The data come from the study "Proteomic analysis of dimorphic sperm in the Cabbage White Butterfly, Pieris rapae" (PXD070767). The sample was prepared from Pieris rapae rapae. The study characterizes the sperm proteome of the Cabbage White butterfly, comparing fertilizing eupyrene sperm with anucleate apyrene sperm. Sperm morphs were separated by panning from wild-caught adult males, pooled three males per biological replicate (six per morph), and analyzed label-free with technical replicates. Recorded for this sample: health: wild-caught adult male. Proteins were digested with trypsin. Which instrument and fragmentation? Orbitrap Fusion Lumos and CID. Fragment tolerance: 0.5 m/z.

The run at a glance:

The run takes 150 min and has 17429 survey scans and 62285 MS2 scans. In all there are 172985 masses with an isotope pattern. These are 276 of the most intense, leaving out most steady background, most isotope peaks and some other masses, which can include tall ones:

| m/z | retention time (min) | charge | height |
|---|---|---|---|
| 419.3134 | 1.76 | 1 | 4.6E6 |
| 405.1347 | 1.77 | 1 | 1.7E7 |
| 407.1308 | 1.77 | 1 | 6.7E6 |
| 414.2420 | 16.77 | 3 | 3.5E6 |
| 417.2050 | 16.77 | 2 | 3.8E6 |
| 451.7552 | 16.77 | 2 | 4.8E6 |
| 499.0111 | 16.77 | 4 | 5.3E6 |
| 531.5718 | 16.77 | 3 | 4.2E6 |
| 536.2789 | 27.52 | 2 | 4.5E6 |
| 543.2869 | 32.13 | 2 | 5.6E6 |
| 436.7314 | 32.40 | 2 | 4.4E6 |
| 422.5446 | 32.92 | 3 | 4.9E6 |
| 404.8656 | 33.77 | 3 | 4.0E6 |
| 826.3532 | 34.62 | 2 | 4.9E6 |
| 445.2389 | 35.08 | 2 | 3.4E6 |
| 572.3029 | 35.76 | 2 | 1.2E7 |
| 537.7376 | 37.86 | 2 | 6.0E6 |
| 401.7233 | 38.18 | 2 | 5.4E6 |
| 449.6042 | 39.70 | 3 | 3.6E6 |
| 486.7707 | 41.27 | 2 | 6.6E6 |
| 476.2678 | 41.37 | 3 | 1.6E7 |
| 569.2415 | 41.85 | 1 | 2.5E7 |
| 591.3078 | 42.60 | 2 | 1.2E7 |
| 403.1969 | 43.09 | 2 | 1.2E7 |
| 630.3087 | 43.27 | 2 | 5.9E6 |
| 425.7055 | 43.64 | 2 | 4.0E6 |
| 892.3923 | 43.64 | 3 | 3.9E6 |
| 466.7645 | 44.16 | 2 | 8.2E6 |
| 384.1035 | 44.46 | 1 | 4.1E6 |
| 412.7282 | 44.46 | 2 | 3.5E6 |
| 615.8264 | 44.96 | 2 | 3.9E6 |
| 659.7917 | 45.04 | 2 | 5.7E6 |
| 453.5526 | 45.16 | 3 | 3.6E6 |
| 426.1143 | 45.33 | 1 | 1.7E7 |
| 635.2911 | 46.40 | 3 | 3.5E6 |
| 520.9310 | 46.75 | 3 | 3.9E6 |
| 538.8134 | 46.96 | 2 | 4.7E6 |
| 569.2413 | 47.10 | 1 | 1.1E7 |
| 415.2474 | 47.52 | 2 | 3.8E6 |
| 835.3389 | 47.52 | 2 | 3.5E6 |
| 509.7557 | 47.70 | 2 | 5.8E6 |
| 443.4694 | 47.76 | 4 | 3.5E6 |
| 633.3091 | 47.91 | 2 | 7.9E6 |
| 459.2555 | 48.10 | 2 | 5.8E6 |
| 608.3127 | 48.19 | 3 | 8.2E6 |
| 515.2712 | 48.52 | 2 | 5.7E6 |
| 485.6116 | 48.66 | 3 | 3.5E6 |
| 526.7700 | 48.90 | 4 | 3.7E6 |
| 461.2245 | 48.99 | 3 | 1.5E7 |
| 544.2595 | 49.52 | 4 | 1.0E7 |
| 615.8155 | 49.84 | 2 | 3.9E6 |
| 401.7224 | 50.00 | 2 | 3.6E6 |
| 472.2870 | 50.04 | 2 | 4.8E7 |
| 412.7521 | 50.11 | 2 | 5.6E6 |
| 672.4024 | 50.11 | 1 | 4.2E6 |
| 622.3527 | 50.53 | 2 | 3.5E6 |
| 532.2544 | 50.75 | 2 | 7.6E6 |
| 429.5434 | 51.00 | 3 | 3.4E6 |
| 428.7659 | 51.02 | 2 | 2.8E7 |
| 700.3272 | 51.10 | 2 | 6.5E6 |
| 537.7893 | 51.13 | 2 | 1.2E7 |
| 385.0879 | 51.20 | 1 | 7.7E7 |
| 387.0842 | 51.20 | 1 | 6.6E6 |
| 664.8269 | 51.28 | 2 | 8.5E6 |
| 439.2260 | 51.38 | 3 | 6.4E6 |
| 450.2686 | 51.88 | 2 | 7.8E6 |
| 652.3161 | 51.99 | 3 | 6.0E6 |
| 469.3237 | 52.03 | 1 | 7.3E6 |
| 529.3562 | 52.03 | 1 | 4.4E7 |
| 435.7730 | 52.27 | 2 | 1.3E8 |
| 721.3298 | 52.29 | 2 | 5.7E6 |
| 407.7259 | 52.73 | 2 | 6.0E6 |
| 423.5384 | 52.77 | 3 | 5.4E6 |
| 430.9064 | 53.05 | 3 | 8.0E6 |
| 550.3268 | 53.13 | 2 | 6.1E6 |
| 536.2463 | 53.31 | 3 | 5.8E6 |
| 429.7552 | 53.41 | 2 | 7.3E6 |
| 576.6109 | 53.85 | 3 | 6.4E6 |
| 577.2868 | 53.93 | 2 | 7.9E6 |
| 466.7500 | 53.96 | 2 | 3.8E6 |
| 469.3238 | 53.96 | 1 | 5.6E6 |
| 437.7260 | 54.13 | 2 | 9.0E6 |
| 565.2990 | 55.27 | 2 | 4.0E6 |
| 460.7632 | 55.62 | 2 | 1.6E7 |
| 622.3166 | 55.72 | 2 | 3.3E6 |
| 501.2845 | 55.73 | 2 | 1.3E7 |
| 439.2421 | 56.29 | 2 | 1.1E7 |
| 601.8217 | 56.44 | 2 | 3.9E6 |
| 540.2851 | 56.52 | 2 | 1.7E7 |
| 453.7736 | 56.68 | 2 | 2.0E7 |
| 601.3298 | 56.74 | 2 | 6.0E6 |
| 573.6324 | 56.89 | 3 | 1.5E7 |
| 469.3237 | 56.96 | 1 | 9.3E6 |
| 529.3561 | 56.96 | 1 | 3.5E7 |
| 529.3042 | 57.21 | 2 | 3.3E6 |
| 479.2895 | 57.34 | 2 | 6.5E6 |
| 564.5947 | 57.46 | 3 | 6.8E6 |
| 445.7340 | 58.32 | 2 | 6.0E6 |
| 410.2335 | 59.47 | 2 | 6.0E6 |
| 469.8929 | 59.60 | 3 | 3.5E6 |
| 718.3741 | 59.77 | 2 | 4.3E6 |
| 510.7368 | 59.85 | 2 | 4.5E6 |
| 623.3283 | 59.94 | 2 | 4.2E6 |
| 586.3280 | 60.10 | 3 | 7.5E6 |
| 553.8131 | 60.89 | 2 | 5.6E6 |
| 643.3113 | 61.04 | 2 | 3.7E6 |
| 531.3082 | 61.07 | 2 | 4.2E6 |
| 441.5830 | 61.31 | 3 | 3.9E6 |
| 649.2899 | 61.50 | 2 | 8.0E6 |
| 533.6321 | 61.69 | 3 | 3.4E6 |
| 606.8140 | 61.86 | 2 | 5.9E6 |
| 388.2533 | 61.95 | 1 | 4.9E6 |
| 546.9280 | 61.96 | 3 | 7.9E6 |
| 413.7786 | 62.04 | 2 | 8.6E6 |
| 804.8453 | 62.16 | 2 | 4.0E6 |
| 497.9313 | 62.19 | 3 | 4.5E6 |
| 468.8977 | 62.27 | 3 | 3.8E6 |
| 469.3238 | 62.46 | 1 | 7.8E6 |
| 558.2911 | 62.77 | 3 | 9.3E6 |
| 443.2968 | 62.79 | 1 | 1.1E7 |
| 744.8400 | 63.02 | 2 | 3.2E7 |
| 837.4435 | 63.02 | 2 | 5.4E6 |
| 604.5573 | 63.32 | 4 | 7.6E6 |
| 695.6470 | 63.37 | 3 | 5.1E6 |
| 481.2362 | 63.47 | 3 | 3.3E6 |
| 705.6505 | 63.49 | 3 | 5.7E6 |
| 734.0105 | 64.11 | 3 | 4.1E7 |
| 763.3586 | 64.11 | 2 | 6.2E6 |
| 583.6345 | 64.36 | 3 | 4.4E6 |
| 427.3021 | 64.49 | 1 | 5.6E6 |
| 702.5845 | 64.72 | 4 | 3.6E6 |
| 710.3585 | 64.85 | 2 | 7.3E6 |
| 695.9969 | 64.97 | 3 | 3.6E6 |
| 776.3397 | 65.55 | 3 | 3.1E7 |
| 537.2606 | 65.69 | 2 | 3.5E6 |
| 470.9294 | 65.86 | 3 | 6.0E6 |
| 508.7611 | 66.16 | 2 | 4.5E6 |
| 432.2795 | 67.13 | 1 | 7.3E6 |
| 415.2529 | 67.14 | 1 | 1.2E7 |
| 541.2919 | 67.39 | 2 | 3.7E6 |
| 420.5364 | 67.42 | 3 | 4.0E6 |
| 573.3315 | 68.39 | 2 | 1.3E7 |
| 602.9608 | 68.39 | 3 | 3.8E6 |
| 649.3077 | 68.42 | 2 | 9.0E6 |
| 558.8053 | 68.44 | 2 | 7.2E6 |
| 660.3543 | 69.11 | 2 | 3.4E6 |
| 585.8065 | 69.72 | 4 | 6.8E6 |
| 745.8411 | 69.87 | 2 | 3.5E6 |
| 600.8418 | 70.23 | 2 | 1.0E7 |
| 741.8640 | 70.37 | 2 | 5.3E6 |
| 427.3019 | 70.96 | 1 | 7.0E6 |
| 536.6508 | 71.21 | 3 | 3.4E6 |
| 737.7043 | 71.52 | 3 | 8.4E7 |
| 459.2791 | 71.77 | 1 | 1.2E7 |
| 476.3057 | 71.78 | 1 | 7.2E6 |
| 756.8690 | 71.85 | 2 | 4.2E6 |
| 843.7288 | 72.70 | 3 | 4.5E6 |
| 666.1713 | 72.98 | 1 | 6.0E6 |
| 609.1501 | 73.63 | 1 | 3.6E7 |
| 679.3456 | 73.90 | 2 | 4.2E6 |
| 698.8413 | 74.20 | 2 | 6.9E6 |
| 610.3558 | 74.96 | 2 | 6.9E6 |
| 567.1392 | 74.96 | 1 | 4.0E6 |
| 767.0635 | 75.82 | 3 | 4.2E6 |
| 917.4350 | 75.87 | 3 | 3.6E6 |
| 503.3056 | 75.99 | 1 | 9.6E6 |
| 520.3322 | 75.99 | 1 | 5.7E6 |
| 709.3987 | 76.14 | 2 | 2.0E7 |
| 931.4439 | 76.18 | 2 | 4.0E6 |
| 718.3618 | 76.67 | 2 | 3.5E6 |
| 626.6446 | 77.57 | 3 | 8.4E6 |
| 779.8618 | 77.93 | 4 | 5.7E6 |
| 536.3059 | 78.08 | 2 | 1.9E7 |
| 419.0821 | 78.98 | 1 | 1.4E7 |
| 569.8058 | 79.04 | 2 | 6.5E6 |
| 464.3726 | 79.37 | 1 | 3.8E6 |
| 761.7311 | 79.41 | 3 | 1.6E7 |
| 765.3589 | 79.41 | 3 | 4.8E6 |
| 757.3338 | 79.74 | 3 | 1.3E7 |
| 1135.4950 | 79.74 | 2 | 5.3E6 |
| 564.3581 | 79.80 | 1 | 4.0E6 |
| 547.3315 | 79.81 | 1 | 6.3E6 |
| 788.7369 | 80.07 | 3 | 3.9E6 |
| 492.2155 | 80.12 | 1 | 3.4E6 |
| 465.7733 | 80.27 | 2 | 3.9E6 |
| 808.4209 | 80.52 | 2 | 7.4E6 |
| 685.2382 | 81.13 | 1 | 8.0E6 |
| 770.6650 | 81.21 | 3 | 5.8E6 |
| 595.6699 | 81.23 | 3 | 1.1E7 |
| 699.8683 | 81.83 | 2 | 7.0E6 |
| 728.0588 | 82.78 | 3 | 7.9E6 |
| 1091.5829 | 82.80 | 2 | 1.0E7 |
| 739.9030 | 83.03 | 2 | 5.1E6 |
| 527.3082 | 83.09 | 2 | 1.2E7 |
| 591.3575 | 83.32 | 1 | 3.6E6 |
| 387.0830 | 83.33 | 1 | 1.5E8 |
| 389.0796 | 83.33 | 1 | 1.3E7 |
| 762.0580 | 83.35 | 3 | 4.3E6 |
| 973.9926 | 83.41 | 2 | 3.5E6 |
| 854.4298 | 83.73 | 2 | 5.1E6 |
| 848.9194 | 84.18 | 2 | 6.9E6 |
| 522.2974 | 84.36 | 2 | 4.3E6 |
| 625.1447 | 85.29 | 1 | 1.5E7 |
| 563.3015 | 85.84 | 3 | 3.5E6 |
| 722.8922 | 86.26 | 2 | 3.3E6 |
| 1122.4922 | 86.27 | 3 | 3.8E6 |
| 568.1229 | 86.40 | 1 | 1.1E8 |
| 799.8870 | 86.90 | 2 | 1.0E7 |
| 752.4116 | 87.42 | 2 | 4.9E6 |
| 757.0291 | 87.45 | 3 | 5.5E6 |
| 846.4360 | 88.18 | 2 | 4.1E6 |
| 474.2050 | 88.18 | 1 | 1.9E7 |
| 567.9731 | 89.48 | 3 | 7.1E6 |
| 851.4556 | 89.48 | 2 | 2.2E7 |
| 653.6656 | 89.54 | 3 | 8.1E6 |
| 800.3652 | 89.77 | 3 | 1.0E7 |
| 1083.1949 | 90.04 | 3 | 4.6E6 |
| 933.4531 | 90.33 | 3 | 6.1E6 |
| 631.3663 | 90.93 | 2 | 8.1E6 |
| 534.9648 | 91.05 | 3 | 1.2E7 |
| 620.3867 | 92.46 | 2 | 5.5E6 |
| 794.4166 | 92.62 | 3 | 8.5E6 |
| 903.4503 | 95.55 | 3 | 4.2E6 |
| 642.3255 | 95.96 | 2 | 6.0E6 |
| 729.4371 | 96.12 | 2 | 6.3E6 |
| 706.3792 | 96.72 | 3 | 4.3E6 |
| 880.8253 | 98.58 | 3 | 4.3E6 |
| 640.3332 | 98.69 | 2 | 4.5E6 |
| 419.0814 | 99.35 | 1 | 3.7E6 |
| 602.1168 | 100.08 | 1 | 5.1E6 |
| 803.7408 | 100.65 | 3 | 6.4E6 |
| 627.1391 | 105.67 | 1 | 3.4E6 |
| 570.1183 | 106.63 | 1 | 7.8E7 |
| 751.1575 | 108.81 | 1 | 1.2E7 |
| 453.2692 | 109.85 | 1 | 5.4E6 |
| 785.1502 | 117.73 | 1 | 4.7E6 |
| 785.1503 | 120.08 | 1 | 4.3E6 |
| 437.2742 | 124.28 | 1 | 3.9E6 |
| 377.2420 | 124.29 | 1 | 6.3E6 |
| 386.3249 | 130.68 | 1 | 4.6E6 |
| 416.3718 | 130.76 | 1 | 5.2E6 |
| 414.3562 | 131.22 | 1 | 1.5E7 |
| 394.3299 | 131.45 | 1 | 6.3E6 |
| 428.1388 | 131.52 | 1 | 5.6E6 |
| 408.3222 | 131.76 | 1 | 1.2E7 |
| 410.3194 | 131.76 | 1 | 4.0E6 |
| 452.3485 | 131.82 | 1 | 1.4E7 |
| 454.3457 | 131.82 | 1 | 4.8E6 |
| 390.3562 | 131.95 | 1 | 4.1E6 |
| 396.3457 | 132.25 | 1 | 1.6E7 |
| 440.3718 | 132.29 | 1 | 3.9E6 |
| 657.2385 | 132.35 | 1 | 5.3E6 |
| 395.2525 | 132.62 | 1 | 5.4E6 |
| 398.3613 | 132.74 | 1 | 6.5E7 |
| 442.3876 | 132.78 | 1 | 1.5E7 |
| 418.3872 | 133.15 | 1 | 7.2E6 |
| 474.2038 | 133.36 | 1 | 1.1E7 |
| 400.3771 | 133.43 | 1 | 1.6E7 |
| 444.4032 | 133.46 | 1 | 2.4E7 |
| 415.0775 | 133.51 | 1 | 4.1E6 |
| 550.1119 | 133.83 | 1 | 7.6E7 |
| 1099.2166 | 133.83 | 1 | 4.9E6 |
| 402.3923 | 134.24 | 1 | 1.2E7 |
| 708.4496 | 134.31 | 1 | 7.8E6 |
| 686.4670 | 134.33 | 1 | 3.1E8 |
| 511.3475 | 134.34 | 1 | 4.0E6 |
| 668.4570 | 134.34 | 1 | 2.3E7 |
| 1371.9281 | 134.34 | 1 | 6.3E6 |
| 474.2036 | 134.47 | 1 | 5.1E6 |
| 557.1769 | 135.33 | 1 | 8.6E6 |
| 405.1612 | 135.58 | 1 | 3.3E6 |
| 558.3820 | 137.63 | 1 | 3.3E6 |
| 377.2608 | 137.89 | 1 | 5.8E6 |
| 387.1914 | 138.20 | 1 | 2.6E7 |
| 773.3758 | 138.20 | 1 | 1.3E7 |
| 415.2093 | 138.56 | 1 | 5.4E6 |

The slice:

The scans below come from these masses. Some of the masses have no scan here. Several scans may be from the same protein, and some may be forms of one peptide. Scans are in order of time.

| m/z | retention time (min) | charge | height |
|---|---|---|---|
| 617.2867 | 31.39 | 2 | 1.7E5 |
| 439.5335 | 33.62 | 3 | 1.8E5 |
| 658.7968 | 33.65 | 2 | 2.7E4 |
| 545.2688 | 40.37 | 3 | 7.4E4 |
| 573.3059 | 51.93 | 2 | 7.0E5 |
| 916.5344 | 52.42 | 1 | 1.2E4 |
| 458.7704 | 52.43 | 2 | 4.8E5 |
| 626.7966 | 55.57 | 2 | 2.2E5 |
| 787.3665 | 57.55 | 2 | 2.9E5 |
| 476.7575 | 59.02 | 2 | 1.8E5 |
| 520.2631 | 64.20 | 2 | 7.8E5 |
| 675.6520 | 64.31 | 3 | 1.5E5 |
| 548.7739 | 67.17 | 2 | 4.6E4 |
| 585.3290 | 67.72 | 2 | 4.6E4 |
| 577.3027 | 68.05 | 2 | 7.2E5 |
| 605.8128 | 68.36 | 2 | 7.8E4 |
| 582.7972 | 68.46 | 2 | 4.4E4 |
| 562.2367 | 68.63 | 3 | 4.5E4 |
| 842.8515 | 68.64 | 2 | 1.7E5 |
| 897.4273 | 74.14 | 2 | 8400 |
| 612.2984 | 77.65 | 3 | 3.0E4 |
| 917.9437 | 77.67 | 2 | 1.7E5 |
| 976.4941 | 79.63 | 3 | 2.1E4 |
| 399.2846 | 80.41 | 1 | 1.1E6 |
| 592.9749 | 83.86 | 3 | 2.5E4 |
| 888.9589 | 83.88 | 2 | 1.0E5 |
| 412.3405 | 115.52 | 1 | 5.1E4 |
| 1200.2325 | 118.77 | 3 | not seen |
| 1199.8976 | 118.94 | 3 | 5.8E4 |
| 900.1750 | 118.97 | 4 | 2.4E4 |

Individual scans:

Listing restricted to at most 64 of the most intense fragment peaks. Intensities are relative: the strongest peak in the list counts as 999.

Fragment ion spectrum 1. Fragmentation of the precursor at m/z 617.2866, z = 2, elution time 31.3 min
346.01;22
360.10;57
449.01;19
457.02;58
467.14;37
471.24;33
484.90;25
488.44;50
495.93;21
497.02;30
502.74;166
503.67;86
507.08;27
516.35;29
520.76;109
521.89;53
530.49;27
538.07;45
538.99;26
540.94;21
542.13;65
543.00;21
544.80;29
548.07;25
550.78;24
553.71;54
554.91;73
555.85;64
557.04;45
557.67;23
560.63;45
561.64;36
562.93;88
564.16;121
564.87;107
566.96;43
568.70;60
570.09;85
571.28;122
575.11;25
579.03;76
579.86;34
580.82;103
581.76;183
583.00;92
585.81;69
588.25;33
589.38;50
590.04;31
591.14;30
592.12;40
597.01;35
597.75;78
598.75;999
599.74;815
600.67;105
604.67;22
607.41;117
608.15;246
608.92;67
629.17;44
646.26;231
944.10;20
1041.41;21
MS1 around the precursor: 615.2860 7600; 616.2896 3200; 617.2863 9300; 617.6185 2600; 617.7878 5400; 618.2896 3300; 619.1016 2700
Marked peaks:
360.10	y3
488.44	y4
589.38	y5
646.26	y6
502.74	y9^2+
346.01	b3
588.25	b5
471.24	y4-NH3
571.28	y5-H2O
570.09	b5-H2O
1041.41	b10-H2O
608.15	p-H2O^2+
Suggested sequence: ETDEIGTQGQR, 0.99
Source protein: Tektin (PMACD_LOCUS8199, A0A821SS91, Pieris macdunnoughi)

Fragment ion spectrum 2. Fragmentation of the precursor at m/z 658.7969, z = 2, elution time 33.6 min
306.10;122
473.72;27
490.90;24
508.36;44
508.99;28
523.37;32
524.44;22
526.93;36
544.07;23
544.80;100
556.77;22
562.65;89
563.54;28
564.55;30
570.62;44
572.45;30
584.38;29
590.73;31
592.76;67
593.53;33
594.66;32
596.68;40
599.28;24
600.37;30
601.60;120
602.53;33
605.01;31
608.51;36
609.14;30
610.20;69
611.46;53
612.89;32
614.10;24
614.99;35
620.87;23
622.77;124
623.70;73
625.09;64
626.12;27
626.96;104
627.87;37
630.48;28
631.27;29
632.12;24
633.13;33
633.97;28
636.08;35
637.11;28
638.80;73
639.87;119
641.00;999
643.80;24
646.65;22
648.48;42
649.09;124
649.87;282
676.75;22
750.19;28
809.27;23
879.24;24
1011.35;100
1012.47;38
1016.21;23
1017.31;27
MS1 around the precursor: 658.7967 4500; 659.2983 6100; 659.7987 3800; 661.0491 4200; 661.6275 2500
Marked peaks:
306.10	y2
809.27	b7
1011.35	b9
649.87	p-H2O^2+
1012.47	b9 isotope
Suggested sequence: ATQHELESDMR, 0.99
Source protein: Tektin (PMACD_LOCUS8199, A0A821SS91, Pieris macdunnoughi)

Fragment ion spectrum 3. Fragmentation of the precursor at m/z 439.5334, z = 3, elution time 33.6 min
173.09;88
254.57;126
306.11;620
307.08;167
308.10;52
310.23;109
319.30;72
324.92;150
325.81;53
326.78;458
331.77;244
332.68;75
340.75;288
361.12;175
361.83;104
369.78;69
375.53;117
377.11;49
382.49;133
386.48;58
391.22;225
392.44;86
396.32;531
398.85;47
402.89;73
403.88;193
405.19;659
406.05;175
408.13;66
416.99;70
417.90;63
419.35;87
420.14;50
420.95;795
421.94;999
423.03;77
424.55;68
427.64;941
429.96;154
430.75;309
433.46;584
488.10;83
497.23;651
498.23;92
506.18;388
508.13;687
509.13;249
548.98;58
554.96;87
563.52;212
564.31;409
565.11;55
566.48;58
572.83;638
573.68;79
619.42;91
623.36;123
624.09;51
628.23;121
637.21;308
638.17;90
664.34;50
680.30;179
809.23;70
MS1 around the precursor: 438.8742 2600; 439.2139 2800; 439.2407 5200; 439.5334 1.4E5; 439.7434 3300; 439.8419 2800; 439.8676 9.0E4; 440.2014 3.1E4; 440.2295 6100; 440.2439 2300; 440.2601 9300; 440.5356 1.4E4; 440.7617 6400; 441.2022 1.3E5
Marked peaks:
306.11	y2
508.13	y4
254.57	y4^2+
637.21	y5
319.30	y5^2+
375.53	y6^2+
572.83	y9^2+
623.36	y10^2+
173.09	b2
680.30	b6
340.75	b6^2+
809.23	b7
405.19	b7^2+
506.18	b9^2+
310.23	y5-H2O^2+
331.77	b6-H2O^2+
396.32	b7-H2O^2+
497.23	b9-H2O^2+
433.46	p-H2O^3+
509.13	y4 isotope
638.17	y5 isotope
Suggested sequence: ATQHELESDMR, 0.99
Source protein: Tektin (PMACD_LOCUS8199, A0A821SS91, Pieris macdunnoughi)

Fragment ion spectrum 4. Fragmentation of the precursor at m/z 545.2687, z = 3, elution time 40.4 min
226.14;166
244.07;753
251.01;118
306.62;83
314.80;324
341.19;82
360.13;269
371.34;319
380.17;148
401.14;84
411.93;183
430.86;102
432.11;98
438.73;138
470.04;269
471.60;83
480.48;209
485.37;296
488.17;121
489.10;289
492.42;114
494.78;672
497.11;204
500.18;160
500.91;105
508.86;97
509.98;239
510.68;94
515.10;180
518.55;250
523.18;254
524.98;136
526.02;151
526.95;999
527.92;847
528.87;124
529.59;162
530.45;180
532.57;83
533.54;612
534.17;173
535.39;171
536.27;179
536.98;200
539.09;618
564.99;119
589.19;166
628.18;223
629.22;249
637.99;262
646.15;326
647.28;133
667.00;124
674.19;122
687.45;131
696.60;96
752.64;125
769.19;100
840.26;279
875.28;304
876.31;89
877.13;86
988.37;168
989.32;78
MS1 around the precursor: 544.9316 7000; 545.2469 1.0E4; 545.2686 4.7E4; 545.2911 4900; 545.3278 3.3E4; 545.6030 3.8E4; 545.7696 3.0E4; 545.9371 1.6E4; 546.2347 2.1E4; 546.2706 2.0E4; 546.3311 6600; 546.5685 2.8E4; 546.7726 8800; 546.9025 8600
Against scan 1, the neutral mass is about 400.23 Da heavier. The peaks in common include scan 1's y3, y4, y5 and y6. Shifted by that mass: that scan's b5 to 988.37 (b8 here).
Marked peaks:
360.13	y3
488.17	y4
589.19	y5
646.15	y6
380.17	y7^2+
401.14	b3
875.28	b7
988.37	b8
494.78	b8^2+
523.18	b9^2+
637.99	b11^2+
539.09	p-H2O^3+
647.28	y6 isotope
876.31	b7 isotope
989.32	b8 isotope
Suggested sequence: MLRETDEIGTQGQR, 0.99
Source protein: Tektin (PMACD_LOCUS8199, A0A821SS91, Pieris macdunnoughi)

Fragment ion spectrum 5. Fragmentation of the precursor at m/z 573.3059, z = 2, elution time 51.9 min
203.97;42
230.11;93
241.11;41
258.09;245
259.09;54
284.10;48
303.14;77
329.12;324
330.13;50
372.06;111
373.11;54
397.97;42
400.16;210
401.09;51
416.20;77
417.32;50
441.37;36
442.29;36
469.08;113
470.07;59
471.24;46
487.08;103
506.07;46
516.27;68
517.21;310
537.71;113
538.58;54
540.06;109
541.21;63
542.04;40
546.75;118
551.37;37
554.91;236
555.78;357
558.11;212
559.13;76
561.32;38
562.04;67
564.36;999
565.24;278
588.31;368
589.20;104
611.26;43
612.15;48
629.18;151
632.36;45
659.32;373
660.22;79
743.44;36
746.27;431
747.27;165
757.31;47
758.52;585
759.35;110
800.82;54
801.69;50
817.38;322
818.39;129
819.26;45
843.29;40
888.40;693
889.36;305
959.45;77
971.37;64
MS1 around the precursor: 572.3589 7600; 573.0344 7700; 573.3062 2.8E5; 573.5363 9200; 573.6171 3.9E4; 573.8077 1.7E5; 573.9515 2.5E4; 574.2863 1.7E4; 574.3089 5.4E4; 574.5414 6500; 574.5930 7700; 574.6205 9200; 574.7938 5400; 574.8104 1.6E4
Marked peaks:
303.14	y2
416.20	y3
517.21	y4
588.31	y5
659.32	y6
746.27	y7
817.38	y8
888.40	y9
959.45	y10
258.09	b2
329.12	b3
400.16	b4
487.08	b5
558.11	b6
629.18	b7
843.29	b9
971.37	b10
469.08	b5-H2O
611.26	b7-H2O
230.11	a2
372.06	a4
564.36	p-H2O^2+
401.09	b4 isotope
559.13	b6 isotope
589.20	y5 isotope
660.22	y6 isotope
747.27	y7 isotope
818.39	y8 isotope
889.36	y9 isotope
Suggested sequence: WAAASAATLQR, 0.99
Source protein: Tektin (PMACD_LOCUS8199, A0A821SS91, Pieris macdunnoughi)

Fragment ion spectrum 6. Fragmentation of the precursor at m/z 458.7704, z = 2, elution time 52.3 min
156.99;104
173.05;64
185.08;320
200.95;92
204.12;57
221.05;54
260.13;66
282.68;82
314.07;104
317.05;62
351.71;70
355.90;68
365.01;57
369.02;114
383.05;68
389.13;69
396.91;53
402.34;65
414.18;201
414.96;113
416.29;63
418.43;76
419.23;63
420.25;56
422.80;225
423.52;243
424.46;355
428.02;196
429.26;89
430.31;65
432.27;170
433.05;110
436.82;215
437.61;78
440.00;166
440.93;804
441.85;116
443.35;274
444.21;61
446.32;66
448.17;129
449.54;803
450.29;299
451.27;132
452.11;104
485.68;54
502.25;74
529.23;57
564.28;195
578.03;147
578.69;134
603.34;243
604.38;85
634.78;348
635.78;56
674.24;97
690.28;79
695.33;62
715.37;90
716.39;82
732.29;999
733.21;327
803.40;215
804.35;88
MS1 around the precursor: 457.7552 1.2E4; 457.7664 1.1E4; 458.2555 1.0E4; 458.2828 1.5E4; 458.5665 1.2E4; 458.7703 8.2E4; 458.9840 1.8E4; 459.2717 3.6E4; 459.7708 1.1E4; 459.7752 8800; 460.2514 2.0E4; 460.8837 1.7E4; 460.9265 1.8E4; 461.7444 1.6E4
Marked peaks:
260.13	y2
389.13	y3
502.25	y4
603.34	y5
732.29	y6
803.40	y7
402.34	y7^2+
185.08	b2
314.07	b3
715.37	y6-NH3
156.99	a2
449.54	p-H2O^2+
604.38	y5 isotope
733.21	y6 isotope
804.35	y7 isotope
Suggested sequence: IAETIEIK, 0.99
Source protein: Tektin (PMACD_LOCUS8199, A0A821SS91, Pieris macdunnoughi)

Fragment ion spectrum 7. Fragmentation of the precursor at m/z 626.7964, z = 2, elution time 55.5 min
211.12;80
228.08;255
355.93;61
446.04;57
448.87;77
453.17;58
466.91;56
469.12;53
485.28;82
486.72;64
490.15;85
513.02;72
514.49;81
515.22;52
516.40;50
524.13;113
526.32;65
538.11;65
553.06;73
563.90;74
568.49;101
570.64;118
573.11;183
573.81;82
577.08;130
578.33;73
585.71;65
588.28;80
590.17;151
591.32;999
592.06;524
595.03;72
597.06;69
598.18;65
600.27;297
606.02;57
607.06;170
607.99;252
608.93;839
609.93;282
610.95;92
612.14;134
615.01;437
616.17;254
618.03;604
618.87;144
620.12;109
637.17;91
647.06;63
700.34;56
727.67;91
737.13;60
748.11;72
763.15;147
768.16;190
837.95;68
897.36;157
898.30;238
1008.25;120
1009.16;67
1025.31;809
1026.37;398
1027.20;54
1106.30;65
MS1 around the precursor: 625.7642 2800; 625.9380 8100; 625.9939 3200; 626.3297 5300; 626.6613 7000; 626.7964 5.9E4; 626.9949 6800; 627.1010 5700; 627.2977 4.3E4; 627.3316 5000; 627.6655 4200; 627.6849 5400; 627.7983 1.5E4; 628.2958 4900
Marked peaks:
490.15	y4
637.17	y5
768.16	y6
897.36	y7
1025.31	y8
577.08	y9^2+
228.08	b2
355.93	b3
485.28	b4
763.15	b6
1106.30	b9
1008.25	y8-NH3
211.12	b2-NH3
618.03	p-H2O^2+
1009.16	y8-NH3 isotope
1026.37	y8 isotope
Suggested sequence: VQQEMFDVEK, 0.99
Source protein: Tektin (PMACD_LOCUS8199, A0A821SS91, Pieris macdunnoughi)

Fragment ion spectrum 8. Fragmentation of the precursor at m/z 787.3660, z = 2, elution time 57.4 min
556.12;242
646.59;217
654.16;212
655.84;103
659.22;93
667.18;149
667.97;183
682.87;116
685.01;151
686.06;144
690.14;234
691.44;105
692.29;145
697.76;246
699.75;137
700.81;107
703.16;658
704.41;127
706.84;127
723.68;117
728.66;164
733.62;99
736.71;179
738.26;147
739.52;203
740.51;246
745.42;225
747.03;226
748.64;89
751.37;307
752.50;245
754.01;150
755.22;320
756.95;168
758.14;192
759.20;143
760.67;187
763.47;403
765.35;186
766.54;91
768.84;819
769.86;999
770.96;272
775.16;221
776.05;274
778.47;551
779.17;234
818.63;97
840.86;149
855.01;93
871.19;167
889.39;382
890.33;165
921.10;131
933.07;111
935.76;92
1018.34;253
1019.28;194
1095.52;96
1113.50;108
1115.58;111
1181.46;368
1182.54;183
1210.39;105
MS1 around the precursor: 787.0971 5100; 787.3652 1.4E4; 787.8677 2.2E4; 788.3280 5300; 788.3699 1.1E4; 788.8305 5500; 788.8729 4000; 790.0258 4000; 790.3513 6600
Marked peaks:
703.16	y6
889.39	y7
1018.34	y8
1181.46	y9
556.12	b4
871.19	b6
667.18	b5-H2O
1210.39	b9-NH3
778.47	p-H2O^2+
890.33	y7 isotope
1019.28	y8 isotope
1182.54	y9 isotope
Suggested sequence: YTQYEWNQNSIK, 0.90
Source protein: Tektin (PMACD_LOCUS8199, A0A821SS91, Pieris macdunnoughi)

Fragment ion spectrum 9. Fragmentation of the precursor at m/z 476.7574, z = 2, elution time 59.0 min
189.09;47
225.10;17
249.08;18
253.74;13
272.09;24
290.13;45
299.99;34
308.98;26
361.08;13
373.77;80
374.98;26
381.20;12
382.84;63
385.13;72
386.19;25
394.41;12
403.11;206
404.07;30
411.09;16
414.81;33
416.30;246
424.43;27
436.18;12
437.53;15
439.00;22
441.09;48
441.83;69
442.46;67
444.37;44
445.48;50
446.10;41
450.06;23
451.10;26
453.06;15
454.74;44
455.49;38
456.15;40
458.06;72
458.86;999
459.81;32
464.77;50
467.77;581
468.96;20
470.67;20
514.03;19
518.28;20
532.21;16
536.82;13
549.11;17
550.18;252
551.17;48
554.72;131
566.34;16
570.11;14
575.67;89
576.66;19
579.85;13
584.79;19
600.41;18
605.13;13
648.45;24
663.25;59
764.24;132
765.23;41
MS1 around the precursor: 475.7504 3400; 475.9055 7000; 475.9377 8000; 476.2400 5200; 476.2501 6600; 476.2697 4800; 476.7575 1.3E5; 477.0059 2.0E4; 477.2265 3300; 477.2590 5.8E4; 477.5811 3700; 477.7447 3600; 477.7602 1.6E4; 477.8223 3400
Marked peaks:
764.24	y6
189.09	b2
403.11	y3 or b4
550.18	y4 or b5
467.77	p-H2O^2+
765.23	y6 isotope
Suggested sequence: STTLFIDR, 0.95
Source protein: Tektin (PMACD_LOCUS8199, A0A821SS91, Pieris macdunnoughi)

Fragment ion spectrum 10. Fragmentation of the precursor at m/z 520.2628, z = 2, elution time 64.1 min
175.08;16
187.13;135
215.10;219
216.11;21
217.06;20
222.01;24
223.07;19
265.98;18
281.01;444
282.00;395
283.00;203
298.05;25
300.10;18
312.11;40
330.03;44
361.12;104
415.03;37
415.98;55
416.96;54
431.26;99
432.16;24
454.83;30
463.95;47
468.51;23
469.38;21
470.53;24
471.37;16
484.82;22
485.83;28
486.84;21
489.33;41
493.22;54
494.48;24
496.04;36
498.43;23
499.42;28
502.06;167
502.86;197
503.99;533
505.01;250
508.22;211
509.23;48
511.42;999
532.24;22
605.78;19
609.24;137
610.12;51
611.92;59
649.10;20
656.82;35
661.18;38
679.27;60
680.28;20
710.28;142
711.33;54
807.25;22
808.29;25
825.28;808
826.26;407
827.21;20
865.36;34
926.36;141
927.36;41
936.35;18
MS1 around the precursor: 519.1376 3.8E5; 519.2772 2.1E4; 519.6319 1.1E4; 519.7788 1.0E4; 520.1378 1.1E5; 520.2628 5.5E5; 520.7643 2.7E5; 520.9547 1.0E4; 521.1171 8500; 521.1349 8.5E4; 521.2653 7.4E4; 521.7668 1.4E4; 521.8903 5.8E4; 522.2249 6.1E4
Marked peaks:
175.08	y1
361.12	y2
508.22	y3
609.24	y4
710.28	y5
825.28	y6
926.36	y7
215.10	b2
330.03	b3
431.26	b4
532.24	b5
679.27	b6
865.36	b7
807.25	y6-H2O
808.29	y6-NH3
312.11	b3-H2O
661.18	b6-H2O
187.13	a2
511.42	p-H2O^2+
432.16	b4 isotope
509.23	y3 isotope
610.12	y4 isotope
680.28	b6 isotope
711.33	y5 isotope
826.26	y6 isotope
927.36	y7 isotope
Suggested sequence: ITDTTFWR, 0.99
Source protein: Tektin (PMACD_LOCUS8199, A0A821SS91, Pieris macdunnoughi)

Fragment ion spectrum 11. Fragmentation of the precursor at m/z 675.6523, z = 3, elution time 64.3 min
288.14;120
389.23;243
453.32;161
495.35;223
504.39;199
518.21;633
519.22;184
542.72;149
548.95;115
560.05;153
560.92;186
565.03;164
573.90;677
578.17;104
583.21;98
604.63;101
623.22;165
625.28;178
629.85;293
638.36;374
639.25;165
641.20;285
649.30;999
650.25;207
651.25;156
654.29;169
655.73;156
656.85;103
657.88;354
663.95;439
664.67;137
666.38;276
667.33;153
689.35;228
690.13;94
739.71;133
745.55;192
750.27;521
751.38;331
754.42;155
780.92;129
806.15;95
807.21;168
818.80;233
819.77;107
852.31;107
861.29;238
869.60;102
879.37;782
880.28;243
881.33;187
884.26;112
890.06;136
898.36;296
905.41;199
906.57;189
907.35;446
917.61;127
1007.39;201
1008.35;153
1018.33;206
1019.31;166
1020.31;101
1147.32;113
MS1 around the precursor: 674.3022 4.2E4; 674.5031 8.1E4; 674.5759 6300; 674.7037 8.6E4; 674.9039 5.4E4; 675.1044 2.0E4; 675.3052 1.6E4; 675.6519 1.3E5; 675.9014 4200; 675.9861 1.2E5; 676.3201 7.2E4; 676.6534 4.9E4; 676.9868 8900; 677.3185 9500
Marked peaks:
288.14	y2
389.23	y3
518.21	y4
649.30	y5
750.27	y6
879.37	y7
1007.39	y8
504.39	y8^2+
560.92	y9^2+
907.35	y14^2+
905.41	b7
453.32	b7^2+
1018.33	b8
573.90	b9^2+
638.36	b10^2+
754.42	b12^2+
818.80	b13^2+
869.60	b14^2+
519.22	y4 isotope
650.25	y5 isotope
751.38	y6 isotope
880.28	y7 isotope
1008.35	y8 isotope
1019.31	b8 isotope
Suggested sequence: LVKEC(cam)C(cam)DLQETMETLR, 0.99
Source protein: Tektin (PMACD_LOCUS8199, A0A821SS91, Pieris macdunnoughi)

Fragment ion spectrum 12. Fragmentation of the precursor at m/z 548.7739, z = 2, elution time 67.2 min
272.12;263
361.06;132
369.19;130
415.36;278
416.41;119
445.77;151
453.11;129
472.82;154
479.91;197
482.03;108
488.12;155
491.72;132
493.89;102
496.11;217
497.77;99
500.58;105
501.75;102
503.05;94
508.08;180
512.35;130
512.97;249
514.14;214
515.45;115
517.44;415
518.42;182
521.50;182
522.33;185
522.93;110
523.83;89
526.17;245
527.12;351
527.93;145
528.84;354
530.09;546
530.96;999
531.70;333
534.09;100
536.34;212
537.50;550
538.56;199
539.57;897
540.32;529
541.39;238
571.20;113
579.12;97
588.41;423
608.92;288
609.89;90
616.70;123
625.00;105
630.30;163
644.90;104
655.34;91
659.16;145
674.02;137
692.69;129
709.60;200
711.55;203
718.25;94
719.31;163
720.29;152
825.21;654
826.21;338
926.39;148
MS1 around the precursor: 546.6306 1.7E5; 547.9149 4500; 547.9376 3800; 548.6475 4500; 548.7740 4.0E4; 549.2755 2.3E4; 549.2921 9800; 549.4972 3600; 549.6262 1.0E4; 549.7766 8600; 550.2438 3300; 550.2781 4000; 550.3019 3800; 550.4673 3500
Relative to scan 10, this peptide measures about 57.02 Da heavier. The peaks in common include scan 10's y2, y3, y6 and y7. Moved by the same mass: scan 10's b2 to 272.12, b4 to 488.12.
Marked peaks:
361.06	y2
508.08	y3
825.21	y6
926.39	y7
272.12	b2
488.12	b4
369.19	b3-H2O
571.20	b5-H2O
718.25	b6-H2O
539.57	p-H2O^2+
826.21	y6 isotope
Suggested sequence: (cam)-ITDTTFWR, 0.80; else anything else, 0.20
Source protein: Tektin (PMACD_LOCUS8199, A0A821SS91, Pieris macdunnoughi), if the peptide is right

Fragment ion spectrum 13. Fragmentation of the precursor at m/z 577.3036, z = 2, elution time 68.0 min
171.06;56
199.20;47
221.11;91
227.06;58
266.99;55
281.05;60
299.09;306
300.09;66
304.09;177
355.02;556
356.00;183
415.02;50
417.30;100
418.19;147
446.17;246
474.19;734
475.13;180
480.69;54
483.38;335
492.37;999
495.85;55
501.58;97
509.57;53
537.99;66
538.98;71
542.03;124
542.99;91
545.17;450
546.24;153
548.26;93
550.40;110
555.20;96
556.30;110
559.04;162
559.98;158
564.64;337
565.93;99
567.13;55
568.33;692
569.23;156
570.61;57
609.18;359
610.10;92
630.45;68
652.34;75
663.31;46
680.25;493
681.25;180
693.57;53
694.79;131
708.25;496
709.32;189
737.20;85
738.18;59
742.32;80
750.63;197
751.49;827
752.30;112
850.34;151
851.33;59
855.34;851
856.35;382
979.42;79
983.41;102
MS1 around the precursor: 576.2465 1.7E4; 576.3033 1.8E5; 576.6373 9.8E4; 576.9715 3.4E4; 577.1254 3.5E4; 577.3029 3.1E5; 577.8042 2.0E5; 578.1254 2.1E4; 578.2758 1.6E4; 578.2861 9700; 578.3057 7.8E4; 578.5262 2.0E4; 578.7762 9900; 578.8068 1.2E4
Marked peaks:
304.09	y2
417.30	y3
474.19	y4
545.17	y5
708.25	y6
355.02	y6^2+
855.34	y7
983.41	y8
492.37	y8^2+
171.06	b2
299.09	b3
446.17	b4
609.18	b5
680.25	b6
737.20	b7
850.34	b8
979.42	b9
281.05	b3-H2O
663.31	b6-NH3
418.19	a4
652.34	a6
568.33	p-H2O^2+
475.13	y4 isotope
546.24	y5 isotope
610.10	b5 isotope
681.25	b6 isotope
709.32	y6 isotope
851.33	b8 isotope
856.35	y7 isotope
Suggested sequence: GLQFYAGIER, 0.99
Source protein: Tektin (PMACD_LOCUS8199, A0A821SS91, Pieris macdunnoughi)

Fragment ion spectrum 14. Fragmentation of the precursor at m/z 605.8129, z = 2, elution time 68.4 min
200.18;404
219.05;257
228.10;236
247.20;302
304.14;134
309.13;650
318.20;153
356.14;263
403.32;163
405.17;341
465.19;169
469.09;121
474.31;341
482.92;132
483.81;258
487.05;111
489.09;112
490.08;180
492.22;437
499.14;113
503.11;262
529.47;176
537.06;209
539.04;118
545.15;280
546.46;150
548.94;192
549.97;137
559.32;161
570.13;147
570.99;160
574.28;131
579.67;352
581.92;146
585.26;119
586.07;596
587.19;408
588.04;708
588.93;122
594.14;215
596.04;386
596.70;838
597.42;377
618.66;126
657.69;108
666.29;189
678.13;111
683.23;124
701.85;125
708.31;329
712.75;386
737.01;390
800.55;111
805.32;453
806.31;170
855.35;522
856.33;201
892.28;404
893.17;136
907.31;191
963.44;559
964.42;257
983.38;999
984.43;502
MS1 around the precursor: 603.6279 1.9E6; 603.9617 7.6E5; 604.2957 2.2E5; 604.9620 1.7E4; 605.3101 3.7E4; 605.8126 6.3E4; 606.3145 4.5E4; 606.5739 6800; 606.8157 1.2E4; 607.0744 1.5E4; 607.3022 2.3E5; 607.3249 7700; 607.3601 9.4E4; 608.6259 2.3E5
Against scan 13, this peptide measures about 57.02 Da heavier. The peaks in common include scan 13's y2, y4, y5, y6, y7, y8 and y8^2+. Shifted by that mass: that scan's b2 to 228.10, b3 to 356.14, b4 to 503.11, b5 to 666.29, b8 to 907.31.
Marked peaks:
304.14	y2
474.31	y4
545.15	y5
708.31	y6
855.35	y7
983.38	y8
492.22	y8^2+
548.94	y9^2+
228.10	b2
356.14	b3
503.11	b4
666.29	b5
907.31	b8
200.18	a2
596.70	p-H2O^2+
856.33	y7 isotope
984.43	y8 isotope
Suggested sequence: (cam)-GLQFYAGIER, 0.85; else anything else, 0.15
Source protein: Tektin (PMACD_LOCUS8199, A0A821SS91, Pieris macdunnoughi)

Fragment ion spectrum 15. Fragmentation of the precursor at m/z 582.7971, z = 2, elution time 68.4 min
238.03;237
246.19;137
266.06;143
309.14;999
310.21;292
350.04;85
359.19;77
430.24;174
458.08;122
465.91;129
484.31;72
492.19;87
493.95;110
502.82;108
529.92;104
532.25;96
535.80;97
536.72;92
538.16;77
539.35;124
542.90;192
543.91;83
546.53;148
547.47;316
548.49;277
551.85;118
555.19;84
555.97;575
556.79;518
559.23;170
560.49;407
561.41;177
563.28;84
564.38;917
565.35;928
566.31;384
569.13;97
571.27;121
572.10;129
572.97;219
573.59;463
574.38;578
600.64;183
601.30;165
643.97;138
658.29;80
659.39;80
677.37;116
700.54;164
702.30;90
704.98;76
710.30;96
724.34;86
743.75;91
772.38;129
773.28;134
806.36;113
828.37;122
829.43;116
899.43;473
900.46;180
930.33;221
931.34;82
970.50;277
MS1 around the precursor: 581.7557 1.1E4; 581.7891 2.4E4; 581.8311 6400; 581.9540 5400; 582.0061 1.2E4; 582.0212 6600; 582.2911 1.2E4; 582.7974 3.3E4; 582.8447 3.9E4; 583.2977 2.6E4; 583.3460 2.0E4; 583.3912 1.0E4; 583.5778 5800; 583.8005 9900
Marked peaks:
246.19	y2
359.19	y3
702.30	y6
930.33	y8
465.91	y8^2+
350.04	b3
806.36	b7
573.59	p-H2O^2+
931.34	y8 isotope
Suggested sequence: FSDLDEVIAR, 0.90
Source protein: aldehyde dehydrogenase (NAD(+)) (PIBRA_LOCUS4064, A0A9P0TD60, Pieris brassicae)

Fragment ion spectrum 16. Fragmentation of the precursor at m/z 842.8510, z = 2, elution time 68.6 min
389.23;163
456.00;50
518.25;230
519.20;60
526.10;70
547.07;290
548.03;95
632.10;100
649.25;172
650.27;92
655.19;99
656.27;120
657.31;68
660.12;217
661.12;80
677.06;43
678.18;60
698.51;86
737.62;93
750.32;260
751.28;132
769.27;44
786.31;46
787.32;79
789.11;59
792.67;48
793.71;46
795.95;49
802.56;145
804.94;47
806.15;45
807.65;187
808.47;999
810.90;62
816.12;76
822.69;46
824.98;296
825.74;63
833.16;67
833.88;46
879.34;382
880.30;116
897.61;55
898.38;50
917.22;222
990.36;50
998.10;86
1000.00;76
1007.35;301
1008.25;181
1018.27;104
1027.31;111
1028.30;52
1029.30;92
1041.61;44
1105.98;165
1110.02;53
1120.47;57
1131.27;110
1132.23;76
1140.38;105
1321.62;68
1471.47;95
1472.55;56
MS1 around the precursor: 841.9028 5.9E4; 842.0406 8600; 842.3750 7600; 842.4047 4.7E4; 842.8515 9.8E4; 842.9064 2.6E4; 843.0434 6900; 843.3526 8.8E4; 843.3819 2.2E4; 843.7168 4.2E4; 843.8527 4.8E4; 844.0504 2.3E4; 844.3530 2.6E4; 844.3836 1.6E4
Compared with scan 11, this peptide measures about 340.25 Da lighter. The peaks in common include scan 11's y3, y4, y5, y6, y7 and y8. Shifted by that mass: scan 11's b8 to 678.18 (b5 here).
Marked peaks:
389.23	y3
518.25	y4
649.25	y5
750.32	y6
879.34	y7
1007.35	y8
1120.47	y9
698.51	y11^2+
678.18	b5
990.36	y8-NH3
769.27	y12-H2O^2+
547.07	b4-H2O
660.12	b5-H2O
789.11	b6-NH3
917.22	b7-H2O
1018.27	b8-H2O
833.88	p-H2O^2+
519.20	y4 isotope
548.03	b4-H2O isotope
650.27	y5 isotope
661.12	b5-H2O isotope
751.28	y6 isotope
880.30	y7 isotope
1008.25	y8 isotope
Suggested sequence: EC(cam)C(cam)DLQETMETLR, 0.99
Source protein: Tektin (PMACD_LOCUS8199, A0A821SS91, Pieris macdunnoughi)

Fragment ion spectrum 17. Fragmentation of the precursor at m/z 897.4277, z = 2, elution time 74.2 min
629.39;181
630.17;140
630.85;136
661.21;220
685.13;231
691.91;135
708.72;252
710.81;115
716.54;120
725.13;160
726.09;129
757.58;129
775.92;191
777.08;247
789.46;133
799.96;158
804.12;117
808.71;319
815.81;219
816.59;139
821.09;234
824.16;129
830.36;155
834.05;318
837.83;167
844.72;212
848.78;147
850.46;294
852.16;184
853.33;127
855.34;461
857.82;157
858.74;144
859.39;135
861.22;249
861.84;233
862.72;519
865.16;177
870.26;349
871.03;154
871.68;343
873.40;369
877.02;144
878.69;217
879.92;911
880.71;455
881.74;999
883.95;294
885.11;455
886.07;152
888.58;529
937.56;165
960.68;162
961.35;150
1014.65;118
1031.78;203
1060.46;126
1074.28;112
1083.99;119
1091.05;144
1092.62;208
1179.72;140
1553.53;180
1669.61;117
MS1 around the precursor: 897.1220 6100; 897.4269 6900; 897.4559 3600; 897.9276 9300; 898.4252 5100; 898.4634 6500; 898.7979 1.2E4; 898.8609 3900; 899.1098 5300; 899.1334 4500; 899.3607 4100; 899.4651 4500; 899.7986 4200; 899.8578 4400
Marked peaks:
777.08	y14^2+
1092.62	y10 or b10
Suggested sequence: QLC(cam)DNAGFDATNLLNK, 0.90
Source protein: T-complex protein 1 subunit eta (PIBRA_LOCUS10538, A0A9P0TLC5, Pieris brassicae)

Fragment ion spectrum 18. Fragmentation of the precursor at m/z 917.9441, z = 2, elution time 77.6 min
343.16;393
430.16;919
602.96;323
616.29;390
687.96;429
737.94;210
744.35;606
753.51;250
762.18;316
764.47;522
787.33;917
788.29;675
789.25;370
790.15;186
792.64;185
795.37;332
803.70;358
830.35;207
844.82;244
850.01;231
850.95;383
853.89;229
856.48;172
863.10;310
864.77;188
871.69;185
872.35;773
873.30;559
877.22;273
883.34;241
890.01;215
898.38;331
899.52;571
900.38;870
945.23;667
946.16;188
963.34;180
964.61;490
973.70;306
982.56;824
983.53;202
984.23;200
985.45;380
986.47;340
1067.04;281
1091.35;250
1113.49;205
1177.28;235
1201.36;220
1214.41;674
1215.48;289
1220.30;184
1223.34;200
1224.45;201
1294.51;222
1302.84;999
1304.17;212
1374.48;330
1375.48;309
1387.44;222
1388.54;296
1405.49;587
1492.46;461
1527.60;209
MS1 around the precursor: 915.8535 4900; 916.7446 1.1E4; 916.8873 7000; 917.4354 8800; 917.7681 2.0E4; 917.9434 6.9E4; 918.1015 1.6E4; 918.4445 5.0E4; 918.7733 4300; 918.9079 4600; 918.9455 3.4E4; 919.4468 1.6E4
Marked peaks:
343.16	y3
430.16	y4
616.29	y5
744.35	y6
872.35	y7
985.45	y8
1113.49	y9
1214.41	y10
1374.48	y11
687.96	y11^2+
753.51	y12^2+
803.70	y13^2+
963.34	b8
1091.35	b9
1405.49	b11
1492.46	b12
1201.36	b10-H2O
1387.44	b11-H2O
1388.54	b11-NH3
873.30	y7 isotope
1215.48	y10 isotope
1375.48	y11 isotope
Suggested sequence: EVTMC(cam)TQLQQWSPVK, 0.99
Source protein: Tektin (PMACD_LOCUS8199, A0A821SS91, Pieris macdunnoughi)

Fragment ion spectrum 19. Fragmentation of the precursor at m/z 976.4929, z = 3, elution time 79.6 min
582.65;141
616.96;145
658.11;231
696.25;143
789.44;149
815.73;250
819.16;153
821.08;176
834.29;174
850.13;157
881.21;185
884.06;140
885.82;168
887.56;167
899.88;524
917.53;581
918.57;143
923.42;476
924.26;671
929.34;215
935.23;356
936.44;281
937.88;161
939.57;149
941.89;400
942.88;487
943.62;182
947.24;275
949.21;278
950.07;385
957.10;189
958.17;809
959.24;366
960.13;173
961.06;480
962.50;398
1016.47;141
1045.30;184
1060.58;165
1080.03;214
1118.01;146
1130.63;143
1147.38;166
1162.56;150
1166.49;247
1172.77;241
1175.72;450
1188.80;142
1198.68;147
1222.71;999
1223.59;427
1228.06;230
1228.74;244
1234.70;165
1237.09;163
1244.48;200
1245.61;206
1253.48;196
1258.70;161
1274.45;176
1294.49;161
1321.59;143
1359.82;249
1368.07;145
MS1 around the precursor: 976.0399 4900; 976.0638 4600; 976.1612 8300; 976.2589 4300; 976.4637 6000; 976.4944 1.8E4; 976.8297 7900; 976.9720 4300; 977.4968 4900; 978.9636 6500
Marked peaks:
1130.63	y10
1244.48	y11
950.07	y17^2+
1198.68	y22^2+
1175.72	b22-H2O^2+
Suggested sequence: EGTDQSQGKPQLVSNINAC(cam)QLVVDAVR via the M+1 peak, 0.40; else anything else, 0.60
Source protein: T-complex protein 1 subunit eta (PIBRA_LOCUS10538, A0A9P0TLC5, Pieris brassicae), if the peptide is right

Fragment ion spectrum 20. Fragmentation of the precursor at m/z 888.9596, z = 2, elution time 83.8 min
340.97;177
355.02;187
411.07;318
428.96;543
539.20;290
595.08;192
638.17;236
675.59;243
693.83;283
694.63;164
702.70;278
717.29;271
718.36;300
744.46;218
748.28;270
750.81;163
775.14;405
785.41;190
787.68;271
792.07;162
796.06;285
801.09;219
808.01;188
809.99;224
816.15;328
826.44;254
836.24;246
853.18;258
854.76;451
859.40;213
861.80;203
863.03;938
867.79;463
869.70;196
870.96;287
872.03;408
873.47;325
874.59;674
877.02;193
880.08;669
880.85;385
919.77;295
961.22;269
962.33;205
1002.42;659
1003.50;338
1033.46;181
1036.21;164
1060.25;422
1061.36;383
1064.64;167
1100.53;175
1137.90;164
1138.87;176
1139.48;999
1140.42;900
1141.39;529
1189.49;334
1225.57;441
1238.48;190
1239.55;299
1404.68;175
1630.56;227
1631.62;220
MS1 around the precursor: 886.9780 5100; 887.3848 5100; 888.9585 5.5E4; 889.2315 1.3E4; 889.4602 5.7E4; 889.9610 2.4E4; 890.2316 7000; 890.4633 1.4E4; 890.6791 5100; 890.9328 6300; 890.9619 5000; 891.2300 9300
Marked peaks:
717.29	y6
1002.42	y9
1139.48	y10
1238.48	y11
748.28	y13^2+
411.07	b4
539.20	b5
638.17	b6
775.14	b7
961.22	b9
1060.25	b10
1189.49	b11
1404.68	b13
702.70	b13^2+
1630.56	b15
355.02	y3-H2O
816.15	y7 or b15^2+
880.08	p-H2O^2+
962.33	b9 isotope
1003.50	y9 isotope
1140.42	y10 isotope
1631.62	b15 isotope
Suggested sequence: (pyro)-QGLEQVHDAVEQSLLK, 0.99
Source protein: Tektin (PMACD_LOCUS8199, A0A821SS91, Pieris macdunnoughi)

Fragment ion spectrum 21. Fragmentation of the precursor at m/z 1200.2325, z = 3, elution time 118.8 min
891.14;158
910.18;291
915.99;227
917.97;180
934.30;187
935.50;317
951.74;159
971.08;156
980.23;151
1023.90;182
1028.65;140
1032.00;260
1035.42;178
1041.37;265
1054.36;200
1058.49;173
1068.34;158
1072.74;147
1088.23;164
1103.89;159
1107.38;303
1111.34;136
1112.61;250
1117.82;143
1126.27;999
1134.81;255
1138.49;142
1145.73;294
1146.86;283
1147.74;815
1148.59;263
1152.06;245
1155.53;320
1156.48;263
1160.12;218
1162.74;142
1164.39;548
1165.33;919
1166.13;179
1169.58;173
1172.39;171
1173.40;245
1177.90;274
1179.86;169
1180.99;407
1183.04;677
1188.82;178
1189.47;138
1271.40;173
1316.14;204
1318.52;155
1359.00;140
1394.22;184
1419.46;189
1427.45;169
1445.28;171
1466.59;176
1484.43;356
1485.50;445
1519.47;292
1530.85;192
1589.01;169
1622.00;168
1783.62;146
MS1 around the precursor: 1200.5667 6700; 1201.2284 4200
Marked peaks: none made
Suggested sequence: unknown

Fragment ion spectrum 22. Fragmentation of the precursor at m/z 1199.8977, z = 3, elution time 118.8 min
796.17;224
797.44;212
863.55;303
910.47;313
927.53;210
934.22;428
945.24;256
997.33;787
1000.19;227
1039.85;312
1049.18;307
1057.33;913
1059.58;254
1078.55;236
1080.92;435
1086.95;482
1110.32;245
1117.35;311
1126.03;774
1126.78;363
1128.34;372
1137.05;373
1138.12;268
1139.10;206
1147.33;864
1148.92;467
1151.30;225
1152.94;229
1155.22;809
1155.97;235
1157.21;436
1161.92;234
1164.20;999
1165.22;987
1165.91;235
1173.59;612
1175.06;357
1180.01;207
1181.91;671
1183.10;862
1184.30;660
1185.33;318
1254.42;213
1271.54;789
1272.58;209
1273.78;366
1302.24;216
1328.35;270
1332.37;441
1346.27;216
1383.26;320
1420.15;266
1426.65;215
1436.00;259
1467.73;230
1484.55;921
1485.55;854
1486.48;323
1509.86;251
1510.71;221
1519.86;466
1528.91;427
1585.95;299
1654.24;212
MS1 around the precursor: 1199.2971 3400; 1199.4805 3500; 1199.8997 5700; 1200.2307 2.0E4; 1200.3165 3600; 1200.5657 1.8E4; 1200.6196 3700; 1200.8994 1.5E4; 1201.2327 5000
Marked peaks:
796.17	y7
910.47	y8
997.33	y9
1426.65	y12
1057.33	y18^2+
1164.20	y20^2+
945.24	b9
1271.54	b12
1086.95	b20^2+
1254.42	b12-NH3
863.55	b17-H2O^2+ or y14^2+
1484.55	b14 or y26^2+
1272.58	b12 isotope
Suggested sequence: AVQMLSDAENLVNVSATEIWDQWSNTNSAFTR, 0.90
Source protein: Tektin (PMACD_LOCUS8199, A0A821SS91, Pieris macdunnoughi)

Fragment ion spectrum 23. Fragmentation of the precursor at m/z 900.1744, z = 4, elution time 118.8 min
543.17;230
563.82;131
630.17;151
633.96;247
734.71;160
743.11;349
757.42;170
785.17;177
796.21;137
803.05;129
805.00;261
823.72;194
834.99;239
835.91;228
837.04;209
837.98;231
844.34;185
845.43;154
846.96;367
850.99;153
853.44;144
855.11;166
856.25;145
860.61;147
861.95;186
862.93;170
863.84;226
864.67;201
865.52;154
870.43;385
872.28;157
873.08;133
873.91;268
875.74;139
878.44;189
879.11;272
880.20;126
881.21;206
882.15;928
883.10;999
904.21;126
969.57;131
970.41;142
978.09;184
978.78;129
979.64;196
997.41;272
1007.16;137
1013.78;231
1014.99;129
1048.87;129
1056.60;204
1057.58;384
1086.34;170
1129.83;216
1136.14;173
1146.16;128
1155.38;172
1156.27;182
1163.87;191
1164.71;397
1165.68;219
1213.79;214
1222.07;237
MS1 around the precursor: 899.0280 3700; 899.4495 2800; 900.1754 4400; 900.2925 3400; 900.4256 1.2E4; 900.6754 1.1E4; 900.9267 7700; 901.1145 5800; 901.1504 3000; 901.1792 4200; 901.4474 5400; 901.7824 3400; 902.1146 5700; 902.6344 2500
The same neutral mass as scan 22, at another charge and at about the same time. Recurring here: scan 22's y7, y9 and y18^2+.
Marked peaks:
796.21	y7
997.41	y9
978.78	y16^2+
1057.58	y18^2+
1213.79	y21^2+
543.17	b5
743.11	b14^2+
Suggested sequence: AVQMLSDAENLVNVSATEIWDQWSNTNSAFTR, 0.90
Source protein: Tektin (PMACD_LOCUS8199, A0A821SS91, Pieris macdunnoughi)

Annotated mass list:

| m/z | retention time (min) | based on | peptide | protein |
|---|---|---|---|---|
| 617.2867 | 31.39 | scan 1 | ETDEIGTQGQR | Tektin (A0A821SS91) |
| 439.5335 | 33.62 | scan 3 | ATQHELESDMR | Tektin (A0A821SS91) |
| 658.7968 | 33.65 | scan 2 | ATQHELESDMR | Tektin (A0A821SS91) |
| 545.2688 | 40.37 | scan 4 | MLRETDEIGTQGQR | Tektin (A0A821SS91) |
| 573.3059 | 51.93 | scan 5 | WAAASAATLQR | Tektin (A0A821SS91) |
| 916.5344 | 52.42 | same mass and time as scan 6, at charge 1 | IAETIEIK | Tektin (A0A821SS91) |
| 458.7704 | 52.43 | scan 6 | IAETIEIK | Tektin (A0A821SS91) |
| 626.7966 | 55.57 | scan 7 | VQQEMFDVEK | Tektin (A0A821SS91) |
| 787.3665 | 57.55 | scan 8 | YTQYEWNQNSIK | Tektin (A0A821SS91) |
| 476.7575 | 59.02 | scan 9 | STTLFIDR | Tektin (A0A821SS91) |
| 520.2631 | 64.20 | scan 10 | ITDTTFWR | Tektin (A0A821SS91) |
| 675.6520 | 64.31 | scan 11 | LVKEC(cam)C(cam)DLQETMETLR | Tektin (A0A821SS91) |
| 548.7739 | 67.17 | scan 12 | (cam)-ITDTTFWR (uncertain) | Tektin (A0A821SS91), if the peptide is right |
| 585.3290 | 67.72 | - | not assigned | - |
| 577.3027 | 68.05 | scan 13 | GLQFYAGIER | Tektin (A0A821SS91) |
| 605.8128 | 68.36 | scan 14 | (cam)-GLQFYAGIER | Tektin (A0A821SS91) |
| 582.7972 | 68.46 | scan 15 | FSDLDEVIAR | aldehyde dehydrogenase (NAD(+)) (A0A9P0TD60) |
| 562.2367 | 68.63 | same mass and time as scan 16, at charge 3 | EC(cam)C(cam)DLQETMETLR | Tektin (A0A821SS91) |
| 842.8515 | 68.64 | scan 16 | EC(cam)C(cam)DLQETMETLR | Tektin (A0A821SS91) |
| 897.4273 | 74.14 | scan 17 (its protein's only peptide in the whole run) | QLC(cam)DNAGFDATNLLNK | T-complex protein 1 subunit eta (A0A9P0TLC5) (rests on one peptide) |
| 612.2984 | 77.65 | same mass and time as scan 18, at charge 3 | EVTMC(cam)TQLQQWSPVK | Tektin (A0A821SS91) |
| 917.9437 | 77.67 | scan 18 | EVTMC(cam)TQLQQWSPVK | Tektin (A0A821SS91) |
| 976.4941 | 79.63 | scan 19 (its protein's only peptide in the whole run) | EGTDQSQGKPQLVSNINAC(cam)QLVVDAVR via the M+1 peak (only a guess) | T-complex protein 1 subunit eta (A0A9P0TLC5), if the peptide is right (rests on one peptide) |
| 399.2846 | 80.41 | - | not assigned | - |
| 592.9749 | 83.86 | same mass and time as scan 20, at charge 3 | (pyro)-QGLEQVHDAVEQSLLK | Tektin (A0A821SS91) |
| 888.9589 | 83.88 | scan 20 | (pyro)-QGLEQVHDAVEQSLLK | Tektin (A0A821SS91) |
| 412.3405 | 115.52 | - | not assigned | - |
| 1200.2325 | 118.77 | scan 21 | not assigned | - |
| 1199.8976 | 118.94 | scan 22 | AVQMLSDAENLVNVSATEIWDQWSNTNSAFTR | Tektin (A0A821SS91) |
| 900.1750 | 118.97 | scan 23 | AVQMLSDAENLVNVSATEIWDQWSNTNSAFTR | Tektin (A0A821SS91) |

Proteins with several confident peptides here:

- Scans 1, 2, 3, 4, 5, 6, 7, 8, 9, 10, 11, 13, 14, 16, 18, 20, 22 and 23: 15 peptides of Tektin (PMACD_LOCUS8199, A0A821SS91, Pieris macdunnoughi). These scans cover residues 4-18, 105-116, 138-151, 161-168, 217-232, 260-270, 291-300, 311-321, 329-360, 362-369, 379-388, 431-446 and 474-481 of its 499 residues. Scan 12 may belong here too.